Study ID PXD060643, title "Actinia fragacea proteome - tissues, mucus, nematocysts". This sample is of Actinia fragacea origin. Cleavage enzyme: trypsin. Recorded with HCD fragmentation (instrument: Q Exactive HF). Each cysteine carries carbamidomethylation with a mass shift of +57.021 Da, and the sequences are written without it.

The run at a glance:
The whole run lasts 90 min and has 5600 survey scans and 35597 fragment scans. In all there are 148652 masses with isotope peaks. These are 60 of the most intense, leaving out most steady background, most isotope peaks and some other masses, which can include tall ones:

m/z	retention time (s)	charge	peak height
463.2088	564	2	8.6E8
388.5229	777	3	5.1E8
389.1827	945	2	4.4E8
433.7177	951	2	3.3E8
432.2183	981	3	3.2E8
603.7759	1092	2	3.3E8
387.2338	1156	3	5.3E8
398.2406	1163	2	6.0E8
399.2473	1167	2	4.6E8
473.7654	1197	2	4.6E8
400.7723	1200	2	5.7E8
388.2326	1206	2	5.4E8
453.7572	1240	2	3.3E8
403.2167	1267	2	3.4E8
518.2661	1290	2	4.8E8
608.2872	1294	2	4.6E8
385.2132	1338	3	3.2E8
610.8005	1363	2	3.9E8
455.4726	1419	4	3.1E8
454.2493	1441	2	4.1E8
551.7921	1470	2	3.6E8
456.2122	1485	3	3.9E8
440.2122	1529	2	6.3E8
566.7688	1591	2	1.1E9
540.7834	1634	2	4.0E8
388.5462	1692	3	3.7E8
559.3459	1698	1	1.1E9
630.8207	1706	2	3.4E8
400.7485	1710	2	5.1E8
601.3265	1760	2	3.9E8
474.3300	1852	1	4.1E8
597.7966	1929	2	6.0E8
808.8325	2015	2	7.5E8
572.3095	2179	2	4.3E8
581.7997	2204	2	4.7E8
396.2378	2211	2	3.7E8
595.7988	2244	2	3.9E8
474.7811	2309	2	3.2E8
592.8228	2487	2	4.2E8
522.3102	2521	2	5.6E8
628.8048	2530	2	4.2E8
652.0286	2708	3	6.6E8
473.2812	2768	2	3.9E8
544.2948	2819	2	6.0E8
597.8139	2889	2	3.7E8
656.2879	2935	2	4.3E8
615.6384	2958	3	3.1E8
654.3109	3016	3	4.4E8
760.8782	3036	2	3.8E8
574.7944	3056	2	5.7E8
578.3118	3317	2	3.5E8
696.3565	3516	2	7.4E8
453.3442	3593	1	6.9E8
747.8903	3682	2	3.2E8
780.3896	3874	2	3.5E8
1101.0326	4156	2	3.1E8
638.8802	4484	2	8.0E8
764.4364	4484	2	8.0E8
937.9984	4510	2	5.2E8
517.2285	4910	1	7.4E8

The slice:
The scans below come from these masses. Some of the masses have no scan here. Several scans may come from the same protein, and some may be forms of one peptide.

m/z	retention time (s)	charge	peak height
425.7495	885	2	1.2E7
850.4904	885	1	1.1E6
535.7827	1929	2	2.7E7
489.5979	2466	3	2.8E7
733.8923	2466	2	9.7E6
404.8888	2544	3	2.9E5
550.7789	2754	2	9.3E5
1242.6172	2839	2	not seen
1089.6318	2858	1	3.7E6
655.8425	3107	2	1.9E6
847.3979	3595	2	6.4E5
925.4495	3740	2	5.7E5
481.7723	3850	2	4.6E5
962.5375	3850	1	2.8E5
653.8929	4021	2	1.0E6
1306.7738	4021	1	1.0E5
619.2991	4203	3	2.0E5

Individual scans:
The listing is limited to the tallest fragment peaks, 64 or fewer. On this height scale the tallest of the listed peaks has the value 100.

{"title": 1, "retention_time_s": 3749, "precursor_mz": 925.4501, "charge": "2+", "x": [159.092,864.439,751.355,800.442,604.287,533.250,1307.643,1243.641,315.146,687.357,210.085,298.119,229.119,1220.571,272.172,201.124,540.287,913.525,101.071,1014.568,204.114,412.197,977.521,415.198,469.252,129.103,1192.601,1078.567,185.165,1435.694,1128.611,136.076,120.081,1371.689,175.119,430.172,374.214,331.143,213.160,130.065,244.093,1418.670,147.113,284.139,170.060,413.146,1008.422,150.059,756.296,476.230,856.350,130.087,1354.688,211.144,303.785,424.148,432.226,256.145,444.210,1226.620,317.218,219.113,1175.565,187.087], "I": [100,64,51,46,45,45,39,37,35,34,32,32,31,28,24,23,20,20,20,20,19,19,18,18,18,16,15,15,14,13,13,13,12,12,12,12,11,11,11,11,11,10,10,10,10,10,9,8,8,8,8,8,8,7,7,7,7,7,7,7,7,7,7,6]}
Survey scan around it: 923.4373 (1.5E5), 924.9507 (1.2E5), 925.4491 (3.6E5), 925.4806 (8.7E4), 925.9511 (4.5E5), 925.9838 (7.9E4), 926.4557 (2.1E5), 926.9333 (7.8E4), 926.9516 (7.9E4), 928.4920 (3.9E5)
Annotated peaks: y1 (175.119); y2 (272.172); y4 (476.230); y5 (533.250); y6 (604.287); y7 (751.355); y8 (864.439); y9 (977.521); y10 (1078.567); y11 (1192.601); y12 (1307.643); y13 (1435.694); b2 (229.119); b3 (415.198); y5-CH4SO (469.252); y6-CH4SO (540.287); y7-CH4SO (687.357); y8-CH4SO (800.442); y9-CH4SO (913.525); y10-CH4SO (1014.568); y11-CH4SO (1128.611); y12-CH4SO (1243.641); y13-NH3 (1418.670); b7-NH3 (856.350); a2 (201.124); internal FA (219.113); internal QD (244.093); internal WQ (315.146); internal WQD (430.172); internal DNTI (444.210); immonium Q (101.071); immonium F (120.081); immonium W (159.092)
Proposed sequence: VEWQDNTILFAGGM[Oxidation]PR, probability 0.99
Protein: Lethal(2) giant larvae protein homolog 1-like isoform X1 (LOC116296285, A0A6P8I5D4, Actinia tenebrosa)

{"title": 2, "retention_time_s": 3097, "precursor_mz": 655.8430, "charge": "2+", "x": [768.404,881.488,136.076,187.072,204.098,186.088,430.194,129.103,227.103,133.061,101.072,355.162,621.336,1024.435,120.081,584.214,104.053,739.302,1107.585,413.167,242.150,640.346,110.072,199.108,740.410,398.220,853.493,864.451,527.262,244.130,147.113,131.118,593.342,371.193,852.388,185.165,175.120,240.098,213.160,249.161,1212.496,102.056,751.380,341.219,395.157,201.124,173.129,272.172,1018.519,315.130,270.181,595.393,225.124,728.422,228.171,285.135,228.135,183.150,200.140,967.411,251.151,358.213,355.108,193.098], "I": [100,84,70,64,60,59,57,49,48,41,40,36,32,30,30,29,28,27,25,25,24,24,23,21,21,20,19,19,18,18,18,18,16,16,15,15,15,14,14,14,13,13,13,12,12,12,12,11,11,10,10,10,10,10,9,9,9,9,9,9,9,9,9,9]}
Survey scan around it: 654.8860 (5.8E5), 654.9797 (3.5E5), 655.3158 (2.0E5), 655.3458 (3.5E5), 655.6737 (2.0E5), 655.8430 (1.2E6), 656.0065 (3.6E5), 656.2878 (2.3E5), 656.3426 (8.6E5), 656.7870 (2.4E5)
Annotated peaks: y2 (204.098); y4 (430.194); b2 (242.150); b3 (371.193); b5 (621.336); b6 (768.404); b7 (881.488); b9 (1107.585); y2-H2O (186.088); y2-NH3 (187.072); y3-H2O (315.130); y4-NH3 (413.167); b2-NH3 (225.124); b6-NH3 (751.380); a5 (593.342); a6 (740.410); a7 (853.493); internal PEQ (355.162); internal FLP (358.213); internal LHF (398.220); internal ELHF (527.262); immonium Q (101.072); immonium E (102.056); immonium H (110.072); immonium F (120.081)
Proposed sequence: IQELHFLPEQG, probability 0.99
Protein: Lethal(2) giant larvae protein homolog 1-like isoform X1 (LOC116296285, A0A6P8I5D4, Actinia tenebrosa)

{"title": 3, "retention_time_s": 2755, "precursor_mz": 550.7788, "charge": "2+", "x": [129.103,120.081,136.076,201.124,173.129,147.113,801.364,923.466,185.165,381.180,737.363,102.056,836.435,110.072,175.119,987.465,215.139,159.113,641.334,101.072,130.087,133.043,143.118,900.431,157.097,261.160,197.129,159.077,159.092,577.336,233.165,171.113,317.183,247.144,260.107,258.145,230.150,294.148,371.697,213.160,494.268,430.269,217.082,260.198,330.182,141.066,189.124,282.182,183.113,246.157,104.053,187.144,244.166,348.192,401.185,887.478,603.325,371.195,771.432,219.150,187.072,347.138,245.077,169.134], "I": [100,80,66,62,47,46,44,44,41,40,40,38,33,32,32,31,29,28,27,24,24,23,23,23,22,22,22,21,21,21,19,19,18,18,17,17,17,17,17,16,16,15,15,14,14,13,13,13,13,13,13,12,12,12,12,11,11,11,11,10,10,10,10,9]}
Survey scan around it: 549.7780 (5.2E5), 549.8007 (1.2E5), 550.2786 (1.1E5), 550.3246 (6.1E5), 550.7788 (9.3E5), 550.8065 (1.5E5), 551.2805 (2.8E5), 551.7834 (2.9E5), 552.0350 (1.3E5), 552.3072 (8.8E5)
Annotated peaks: y1 (147.113); y2 (294.148); y3 (381.180); y4 (494.268); y5 (641.334); y6 (801.364); y6(2+) (401.185); y7 (900.431); y8 (987.465); b2 (201.124); y1-H2O (129.103); y1-NH3 (130.087); y2-CH4SO (230.150); y3-CH4SO (317.183); y4-CH4SO (430.269); y5-CH4SO (577.336); y6-CH4SO (737.363); y7-CH4SO (836.435); y8-CH4SO (923.466); b2-H2O (183.113); b3-H2O (282.182); a2 (173.129); internal FLS-H2O (330.182); internal SVC (347.138); internal FLS (348.192); immonium M (104.053); immonium F (120.081); immonium C(cam) (133.043)
Proposed sequence: ISVCFLSM[Oxidation]K, probability 0.99
Protein: Lethal(2) giant larvae protein homolog 1-like isoform X1 (LOC116296285, A0A6P8I5D4, Actinia tenebrosa)

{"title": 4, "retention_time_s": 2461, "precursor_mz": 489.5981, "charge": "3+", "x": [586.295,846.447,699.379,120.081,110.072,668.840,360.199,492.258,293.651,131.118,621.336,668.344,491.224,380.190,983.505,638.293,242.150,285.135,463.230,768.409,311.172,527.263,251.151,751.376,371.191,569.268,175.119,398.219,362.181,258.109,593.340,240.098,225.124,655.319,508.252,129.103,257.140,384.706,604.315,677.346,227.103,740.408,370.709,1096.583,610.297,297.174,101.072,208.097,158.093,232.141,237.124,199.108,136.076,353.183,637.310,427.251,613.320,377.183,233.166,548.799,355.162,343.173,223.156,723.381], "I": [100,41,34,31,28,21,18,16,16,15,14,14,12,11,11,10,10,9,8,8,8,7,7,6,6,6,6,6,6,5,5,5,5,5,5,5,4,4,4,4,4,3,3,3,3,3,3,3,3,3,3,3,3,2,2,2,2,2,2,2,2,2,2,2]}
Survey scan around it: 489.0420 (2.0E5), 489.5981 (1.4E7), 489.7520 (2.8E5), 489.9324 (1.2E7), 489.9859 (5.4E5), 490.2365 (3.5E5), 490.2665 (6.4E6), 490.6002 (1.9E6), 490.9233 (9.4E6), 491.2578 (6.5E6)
Against scan 2, this peptide measures about 156.10 Da heavier. The peaks in common include scan 2's b2, b3, b5 and b6. Shifted by that mass: scan 2's y2 to 360.199 (y3 here), y4 to 586.295 (y5 here).
Annotated peaks: y1 (175.119); y2 (232.141); y3 (360.199); y5 (586.295); y5(2+) (293.651); y6 (699.379); y7 (846.447); y8 (983.505); y8(2+) (492.258); y9 (1096.583); y9(2+) (548.799); y10(2+) (613.320); y11(2+) (677.346); b2 (242.150); b3 (371.191); b5 (621.336); b5(2+) (311.172); b6 (768.409); b6(2+) (384.706); y1-NH3 (158.093); y3-NH3 (343.173); y5-NH3 (569.268); y5-NH3(2+) (285.135); y11-H2O(2+) (668.344); y11-NH3(2+) (668.840); b2-NH3 (225.124); b3-H2O (353.183); b5-NH3 (604.315); b6-NH3 (751.376); a5 (593.340); a6 (740.408); internal PE-CO (199.108); internal LH-CO (223.156); internal PE (227.103); internal QE-H2O (240.098); internal LH (251.151); internal QE (258.109); internal PEQ (355.162); internal ELH-H2O (362.181); internal ELH (380.190); internal LHF (398.219); internal QELH (508.252); internal ELHF (527.263); immonium Q (101.072); immonium H (110.072); immonium F (120.081)
Proposed sequence: IQELHFLPEQGR, probability 0.99
Protein: Lethal(2) giant larvae protein homolog 1-like isoform X1 (LOC116296285, A0A6P8I5D4, Actinia tenebrosa)

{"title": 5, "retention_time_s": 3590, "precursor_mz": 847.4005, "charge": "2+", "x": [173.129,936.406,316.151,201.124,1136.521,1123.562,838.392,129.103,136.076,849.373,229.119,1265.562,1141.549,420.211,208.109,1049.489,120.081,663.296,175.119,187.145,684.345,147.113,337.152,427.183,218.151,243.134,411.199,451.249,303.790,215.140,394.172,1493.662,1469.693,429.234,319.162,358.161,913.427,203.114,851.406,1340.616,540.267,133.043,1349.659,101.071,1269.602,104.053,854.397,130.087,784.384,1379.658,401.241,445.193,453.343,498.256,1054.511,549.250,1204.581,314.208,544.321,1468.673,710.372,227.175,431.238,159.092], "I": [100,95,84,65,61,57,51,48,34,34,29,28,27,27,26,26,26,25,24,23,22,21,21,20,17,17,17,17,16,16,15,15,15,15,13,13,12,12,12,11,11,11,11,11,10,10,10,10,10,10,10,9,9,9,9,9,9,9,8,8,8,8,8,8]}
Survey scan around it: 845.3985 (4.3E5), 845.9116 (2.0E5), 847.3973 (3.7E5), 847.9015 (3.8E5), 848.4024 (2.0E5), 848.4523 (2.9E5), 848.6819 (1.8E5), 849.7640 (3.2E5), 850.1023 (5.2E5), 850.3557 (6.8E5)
Annotated peaks: y1 (147.113); y3 (319.162); y4 (420.211); y5 (549.250); y6 (663.296); y7 (849.373); y8 (936.406); y9 (1049.489); y10 (1136.521); y11 (1265.562); y13 (1493.662); b2 (201.124); b3 (316.151); b4 (429.234); y1-H2O (129.103); y1-NH3 (130.087); b5-H2O (540.267); a2 (173.129); a4 (401.241); precursor-H2O(2+) (838.392); internal LE-CO (215.140); internal ID (229.119); internal LE (243.134); internal DLE (358.161); internal DLES (445.193); immonium W (159.092)
Proposed sequence: SIDLESISWNETGDK, probability 0.99
Protein: Lethal(2) giant larvae protein homolog 1-like isoform X1 (LOC116296285, A0A6P8I5D4, Actinia tenebrosa)

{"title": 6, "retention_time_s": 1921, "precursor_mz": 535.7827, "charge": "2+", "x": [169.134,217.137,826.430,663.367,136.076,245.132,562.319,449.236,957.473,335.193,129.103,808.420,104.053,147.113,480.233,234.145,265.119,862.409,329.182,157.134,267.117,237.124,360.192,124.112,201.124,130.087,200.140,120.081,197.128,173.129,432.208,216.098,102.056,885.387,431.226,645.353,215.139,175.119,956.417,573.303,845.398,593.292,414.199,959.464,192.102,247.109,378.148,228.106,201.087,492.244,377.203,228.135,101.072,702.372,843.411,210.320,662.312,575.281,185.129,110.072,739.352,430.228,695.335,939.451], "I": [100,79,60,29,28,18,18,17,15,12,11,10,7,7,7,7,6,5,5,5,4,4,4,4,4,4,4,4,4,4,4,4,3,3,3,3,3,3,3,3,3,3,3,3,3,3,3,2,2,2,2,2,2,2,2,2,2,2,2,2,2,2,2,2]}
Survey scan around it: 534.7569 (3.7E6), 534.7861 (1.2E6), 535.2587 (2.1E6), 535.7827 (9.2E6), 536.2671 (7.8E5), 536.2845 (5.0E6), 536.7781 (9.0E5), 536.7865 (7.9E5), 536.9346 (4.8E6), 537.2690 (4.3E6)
Annotated peaks: y1 (147.113); y2 (234.145); y3 (335.193); y4 (449.236); y5 (562.319); y6 (663.367); y7 (826.430); y8 (957.473); b2 (245.132); y1-H2O (129.103); y1-NH3 (130.087); y4-H2O (431.226); y4-NH3 (432.208); y6-H2O (645.353); y7-H2O (808.420); a2 (217.137); internal TL-H2O (197.128); internal LN-CO (200.140); internal TL (215.139); internal NT (216.098); internal LN (228.135); internal YT-CO (237.124); internal YT-H2O (247.109); internal YT (265.119); internal TLN (329.182); internal TLNT (430.228); internal YTLN (492.244); immonium M (104.053); immonium Y (136.076)
Proposed sequence: LMYTLNTSK, probability 0.99
Protein: Lethal(2) giant larvae protein homolog 1-like isoform X1 (LOC116296285, A0A6P8I5D4, Actinia tenebrosa)

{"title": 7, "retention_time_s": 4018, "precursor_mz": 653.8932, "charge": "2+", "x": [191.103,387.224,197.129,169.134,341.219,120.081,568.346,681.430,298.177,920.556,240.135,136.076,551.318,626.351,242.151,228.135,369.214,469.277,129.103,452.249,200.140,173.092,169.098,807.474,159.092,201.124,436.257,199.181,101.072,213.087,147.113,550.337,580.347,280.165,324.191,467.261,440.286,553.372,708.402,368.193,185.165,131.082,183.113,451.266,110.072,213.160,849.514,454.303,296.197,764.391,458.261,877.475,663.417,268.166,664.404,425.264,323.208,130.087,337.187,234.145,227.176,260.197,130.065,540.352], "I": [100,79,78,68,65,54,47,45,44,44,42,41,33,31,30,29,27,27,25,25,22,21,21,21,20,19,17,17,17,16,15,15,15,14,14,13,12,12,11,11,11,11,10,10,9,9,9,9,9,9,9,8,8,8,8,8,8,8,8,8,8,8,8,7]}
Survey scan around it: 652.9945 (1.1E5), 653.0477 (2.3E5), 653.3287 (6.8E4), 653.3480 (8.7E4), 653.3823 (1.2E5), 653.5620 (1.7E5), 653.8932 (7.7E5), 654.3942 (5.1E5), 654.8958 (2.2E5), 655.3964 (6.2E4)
Annotated peaks: y2 (191.103); y4 (387.224); y5 (458.261); y7 (626.351); b2 (228.135); b3 (341.219); b4 (469.277); b5 (568.346); b6 (681.430); b8 (849.514); b9 (920.556); y2-H2O (173.092); y4-H2O (369.214); b3-H2O (323.208); b3-NH3 (324.191); b4-H2O (451.266); b4-NH3 (452.249); b5-H2O (550.337); b5-NH3 (551.318); b6-H2O (663.417); b6-NH3 (664.404); a1 (101.072); a2 (200.140); a5 (540.352); internal PA (169.098); internal PV-CO (169.134); internal VT-H2O (183.113); internal VL-CO (185.165); internal PV (197.129); internal VT (201.124); internal VL (213.160); internal PAA (240.135); internal LQ (242.151); internal APV (268.166); internal PVT-H2O (280.165); internal PVT (298.177); internal PAAP (337.187); internal PAAPV (436.257); internal VLQV (440.286); internal LQVI (454.303)
Proposed sequence: QVLQVIPAAPVTA, probability 0.99
Protein: Lethal(2) giant larvae protein homolog 1-like isoform X1 (LOC116296285, A0A6P8I5D4, Actinia tenebrosa)

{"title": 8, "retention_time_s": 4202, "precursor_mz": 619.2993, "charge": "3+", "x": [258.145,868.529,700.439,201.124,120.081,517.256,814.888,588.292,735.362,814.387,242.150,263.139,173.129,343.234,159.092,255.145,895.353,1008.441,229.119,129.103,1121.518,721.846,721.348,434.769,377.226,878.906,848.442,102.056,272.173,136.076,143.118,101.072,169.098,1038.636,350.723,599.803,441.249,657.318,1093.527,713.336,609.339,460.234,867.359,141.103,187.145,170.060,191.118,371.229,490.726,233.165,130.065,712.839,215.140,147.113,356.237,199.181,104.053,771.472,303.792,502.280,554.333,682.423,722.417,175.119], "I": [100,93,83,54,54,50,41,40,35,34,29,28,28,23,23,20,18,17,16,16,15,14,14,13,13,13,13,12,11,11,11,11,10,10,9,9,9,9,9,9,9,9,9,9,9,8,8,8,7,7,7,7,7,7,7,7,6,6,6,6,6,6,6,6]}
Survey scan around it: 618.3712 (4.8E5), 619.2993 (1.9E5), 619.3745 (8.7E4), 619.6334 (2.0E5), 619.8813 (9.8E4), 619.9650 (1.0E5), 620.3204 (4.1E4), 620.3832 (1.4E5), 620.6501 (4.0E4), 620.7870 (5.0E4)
Compared with scan 1, the neutral mass is about 5.99 Da heavier. Recurring here: scan 1's b2, y1 and y2.
Annotated peaks: y1 (175.119); y2 (272.173); y4 (460.234); y5 (517.256); y6 (588.292); y7 (735.362); y8 (848.442); y12(2+) (657.318); y13(2+) (721.348); y14(2+) (814.387); y15(2+) (878.906); b2 (229.119); b7 (895.353); b8 (1008.441); b9 (1121.518); y2-NH3 (255.145); y13-NH3(2+) (712.839); a2 (201.124); a7 (867.359); a9 (1093.527); immonium Q (101.072); immonium E (102.056); immonium M (104.053); immonium F (120.081); immonium W (159.092); y13-NH3(2+) isotope (713.336); y13(2+) isotope (721.846); y14(2+) isotope (814.888)
Proposed sequence: VEWQDNTILFAGGMPR with a sodium ion in place of a proton (+21.982 Da) (unlocalised), probability 0.90
Protein: Lethal(2) giant larvae protein homolog 1-like isoform X1 (LOC116296285, A0A6P8I5D4, Actinia tenebrosa)

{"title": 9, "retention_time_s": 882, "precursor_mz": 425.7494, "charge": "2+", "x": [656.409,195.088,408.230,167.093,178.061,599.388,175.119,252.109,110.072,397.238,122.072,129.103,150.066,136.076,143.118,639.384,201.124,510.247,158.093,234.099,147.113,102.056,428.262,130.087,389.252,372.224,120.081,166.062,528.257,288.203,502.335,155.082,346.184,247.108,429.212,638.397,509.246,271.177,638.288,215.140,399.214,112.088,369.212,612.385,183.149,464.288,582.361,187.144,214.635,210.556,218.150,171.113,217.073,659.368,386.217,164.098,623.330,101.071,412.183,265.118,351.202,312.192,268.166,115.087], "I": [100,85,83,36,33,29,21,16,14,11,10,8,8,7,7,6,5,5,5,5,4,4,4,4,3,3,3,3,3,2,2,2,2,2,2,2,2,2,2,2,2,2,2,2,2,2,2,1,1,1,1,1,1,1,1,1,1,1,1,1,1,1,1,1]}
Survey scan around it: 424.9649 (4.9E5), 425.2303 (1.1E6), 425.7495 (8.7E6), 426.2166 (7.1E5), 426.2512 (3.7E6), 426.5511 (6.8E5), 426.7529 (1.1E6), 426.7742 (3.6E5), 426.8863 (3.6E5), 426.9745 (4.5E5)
Annotated peaks: y1 (175.119); y2 (288.203); y3 (389.252); y4 (502.335); y5 (599.388); y6 (656.409); y7(2+) (397.238); b2 (195.088); b3 (252.109); y1-NH3 (158.093); y2-NH3 (271.177); y3-NH3 (372.224); y5-NH3 (582.361); y6-H2O (638.397); y6-NH3 (639.384); b3-H2O (234.099); a2 (167.093); internal GP (155.082); internal LT-CO (187.144); internal LT (215.140); internal GPL (268.166); internal PLT (312.192); internal GPLT (369.212); immonium H (110.072); immonium R-NH3 (112.088)
Proposed sequence: GHGPLTLR, probability 0.99
Protein: Lethal(2) giant larvae protein homolog 1-like isoform X1 (LOC116296285, A0A6P8I5D4, Actinia tenebrosa)

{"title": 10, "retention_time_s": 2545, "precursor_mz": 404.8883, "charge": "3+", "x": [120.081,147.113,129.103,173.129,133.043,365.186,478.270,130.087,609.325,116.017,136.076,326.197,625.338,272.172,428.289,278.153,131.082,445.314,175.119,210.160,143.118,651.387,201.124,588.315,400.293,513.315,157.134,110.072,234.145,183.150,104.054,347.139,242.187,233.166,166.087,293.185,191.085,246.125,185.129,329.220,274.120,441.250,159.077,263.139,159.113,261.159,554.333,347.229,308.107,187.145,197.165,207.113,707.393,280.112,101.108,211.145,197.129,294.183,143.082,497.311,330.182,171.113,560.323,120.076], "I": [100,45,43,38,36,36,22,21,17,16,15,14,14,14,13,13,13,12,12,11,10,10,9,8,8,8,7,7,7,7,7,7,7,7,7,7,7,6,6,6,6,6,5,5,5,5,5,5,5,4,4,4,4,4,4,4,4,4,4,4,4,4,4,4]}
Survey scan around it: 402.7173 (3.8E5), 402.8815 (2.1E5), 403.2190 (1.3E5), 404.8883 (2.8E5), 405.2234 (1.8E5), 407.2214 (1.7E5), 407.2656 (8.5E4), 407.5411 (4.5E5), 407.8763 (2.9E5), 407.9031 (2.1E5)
Annotated peaks: y1 (147.113); y2 (278.153); y3 (365.186); y4 (478.270); y5 (625.338); b2 (242.187); b3 (329.220); b4 (428.289); b5 (588.315); y1-H2O (129.103); y1-NH3 (130.087); a1 (101.108); a4 (400.293); a5 (560.323); internal SVC (347.139); immonium M (104.054); immonium F (120.081); immonium C(cam) (133.043)
Proposed sequence: KISVCFLSMK, probability 0.99
Protein: Lethal(2) giant larvae protein homolog 1-like isoform X1 (LOC116296285, A0A6P8I5D4, Actinia tenebrosa)

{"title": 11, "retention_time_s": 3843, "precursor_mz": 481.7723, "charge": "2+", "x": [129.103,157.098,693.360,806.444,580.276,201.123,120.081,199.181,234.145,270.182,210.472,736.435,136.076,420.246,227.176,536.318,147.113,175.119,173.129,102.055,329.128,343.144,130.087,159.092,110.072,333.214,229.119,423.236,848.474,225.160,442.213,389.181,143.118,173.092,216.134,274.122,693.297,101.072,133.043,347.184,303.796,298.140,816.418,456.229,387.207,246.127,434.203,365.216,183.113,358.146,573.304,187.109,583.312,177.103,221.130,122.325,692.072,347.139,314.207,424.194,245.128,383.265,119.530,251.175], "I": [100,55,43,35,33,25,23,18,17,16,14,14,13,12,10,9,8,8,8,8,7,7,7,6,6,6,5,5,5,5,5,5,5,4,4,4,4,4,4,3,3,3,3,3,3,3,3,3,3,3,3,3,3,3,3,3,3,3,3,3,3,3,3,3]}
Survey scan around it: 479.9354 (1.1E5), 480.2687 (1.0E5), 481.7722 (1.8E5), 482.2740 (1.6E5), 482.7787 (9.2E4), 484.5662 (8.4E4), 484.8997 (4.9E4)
Annotated peaks: y1 (147.113); y2 (234.145); y3 (333.214); y4 (420.246); y5 (580.276); y6 (693.360); y6(2+) (347.184); y7 (806.444); b1 (157.098); b2 (270.182); b3 (383.265); y1-NH3 (130.087); y2-H2O (216.134); a1 (129.103); internal SV (187.109); internal LL-CO (199.181); internal LL (227.176); internal LC-CO (246.127); internal LC (274.122); internal CSV-H2O (329.128); internal CSV (347.139); internal LLC (387.207); immonium C(cam) (133.043)
Proposed sequence: [Carbamyl]-ILLCSVSK, probability 0.90
Protein: Lethal(2) giant larvae protein homolog 1-like isoform X1 (LOC116296285, A0A6P8I5D4, Actinia tenebrosa)

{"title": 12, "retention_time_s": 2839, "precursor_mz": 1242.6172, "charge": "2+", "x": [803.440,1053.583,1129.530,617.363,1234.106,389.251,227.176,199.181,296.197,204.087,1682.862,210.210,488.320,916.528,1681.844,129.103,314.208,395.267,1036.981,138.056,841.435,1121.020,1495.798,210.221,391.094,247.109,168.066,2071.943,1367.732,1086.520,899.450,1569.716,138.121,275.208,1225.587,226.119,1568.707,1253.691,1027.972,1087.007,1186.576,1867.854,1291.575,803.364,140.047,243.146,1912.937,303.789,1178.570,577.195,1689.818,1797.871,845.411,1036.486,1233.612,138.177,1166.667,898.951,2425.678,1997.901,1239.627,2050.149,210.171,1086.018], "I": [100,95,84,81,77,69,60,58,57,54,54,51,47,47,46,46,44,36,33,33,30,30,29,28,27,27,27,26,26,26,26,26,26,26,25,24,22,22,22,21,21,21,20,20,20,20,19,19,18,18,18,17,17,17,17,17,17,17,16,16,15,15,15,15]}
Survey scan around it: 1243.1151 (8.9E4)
Annotated peaks: y2 (275.208); y3 (389.251); y4 (488.320); y5 (617.363); y6 (803.440); y7 (916.528); y8 (1053.583); y9 (1166.667); y10 (1253.691); y11 (1367.732); y12 (1495.798); y14 (1681.844); y14(2+) (841.435); y15(2+) (898.951); y17 (2071.943); y17(2+) (1036.486); y18(2+) (1086.018); y19(2+) (1129.530); b2 (227.176); b3 (314.208); b7 (803.364); b14 (1568.707); b16 (1867.854); y1-H2O (129.103); y17-NH3(2+) (1027.972); y19-NH3(2+) (1121.020); b3-H2O (296.197); b4-H2O (395.267); a2 (199.181); precursor-H2O(2+) (1233.612); precursor-NH3(2+) (1234.106); internal NK (243.146); internal CDD (391.094); y15(2+) isotope (899.450); y17(2+) isotope (1036.981); y18(2+) isotope (1086.520); b14 isotope (1569.716); y14 isotope (1682.862)
Proposed sequence: IISVCDDGEQNSIHLWEVNKK, probability 0.99
Protein: Lethal(2) giant larvae protein homolog 1-like isoform X1 (LOC116296285, A0A6P8I5D4, Actinia tenebrosa)

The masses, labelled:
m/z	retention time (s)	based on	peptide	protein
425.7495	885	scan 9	GHGPLTLR	Lethal(2) giant larvae protein homolog 1-like isoform X1 (A0A6P8I5D4)
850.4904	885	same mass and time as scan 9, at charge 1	GHGPLTLR	Lethal(2) giant larvae protein homolog 1-like isoform X1 (A0A6P8I5D4)
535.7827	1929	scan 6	LMYTLNTSK	Lethal(2) giant larvae protein homolog 1-like isoform X1 (A0A6P8I5D4)
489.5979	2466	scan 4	IQELHFLPEQGR	Lethal(2) giant larvae protein homolog 1-like isoform X1 (A0A6P8I5D4)
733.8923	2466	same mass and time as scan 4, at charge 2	IQELHFLPEQGR	Lethal(2) giant larvae protein homolog 1-like isoform X1 (A0A6P8I5D4)
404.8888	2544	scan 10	KISVCFLSMK	Lethal(2) giant larvae protein homolog 1-like isoform X1 (A0A6P8I5D4)
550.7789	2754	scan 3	ISVCFLSM[Oxidation]K	Lethal(2) giant larvae protein homolog 1-like isoform X1 (A0A6P8I5D4)
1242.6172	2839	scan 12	IISVCDDGEQNSIHLWEVNKK	Lethal(2) giant larvae protein homolog 1-like isoform X1 (A0A6P8I5D4)
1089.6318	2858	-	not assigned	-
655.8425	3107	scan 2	IQELHFLPEQG	Lethal(2) giant larvae protein homolog 1-like isoform X1 (A0A6P8I5D4)
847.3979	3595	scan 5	SIDLESISWNETGDK	Lethal(2) giant larvae protein homolog 1-like isoform X1 (A0A6P8I5D4)
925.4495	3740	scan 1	VEWQDNTILFAGGM[Oxidation]PR	Lethal(2) giant larvae protein homolog 1-like isoform X1 (A0A6P8I5D4)
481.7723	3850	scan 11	[Carbamyl]-ILLCSVSK	Lethal(2) giant larvae protein homolog 1-like isoform X1 (A0A6P8I5D4)
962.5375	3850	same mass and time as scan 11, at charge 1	[Carbamyl]-ILLCSVSK	Lethal(2) giant larvae protein homolog 1-like isoform X1 (A0A6P8I5D4)
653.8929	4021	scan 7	QVLQVIPAAPVTA	Lethal(2) giant larvae protein homolog 1-like isoform X1 (A0A6P8I5D4)
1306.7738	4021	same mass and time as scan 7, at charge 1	QVLQVIPAAPVTA	Lethal(2) giant larvae protein homolog 1-like isoform X1 (A0A6P8I5D4)
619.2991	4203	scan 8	VEWQDNTILFAGGMPR + a sodium ion in place of a proton (+21.982 Da) (site open)	Lethal(2) giant larvae protein homolog 1-like isoform X1 (A0A6P8I5D4)

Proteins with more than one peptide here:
- Scans 1, 2, 3, 4, 5, 6, 7, 8, 9, 10, 11 and 12: 11 peptides of Lethal(2) giant larvae protein homolog 1-like isoform X1 (LOC116296285, A0A6P8I5D4, Actinia tenebrosa). These scans cover residues 81-113, 133-142, 229-243, 283-298, 452-460, 504-511, 554-561 and 575-587 of its 1192 residues.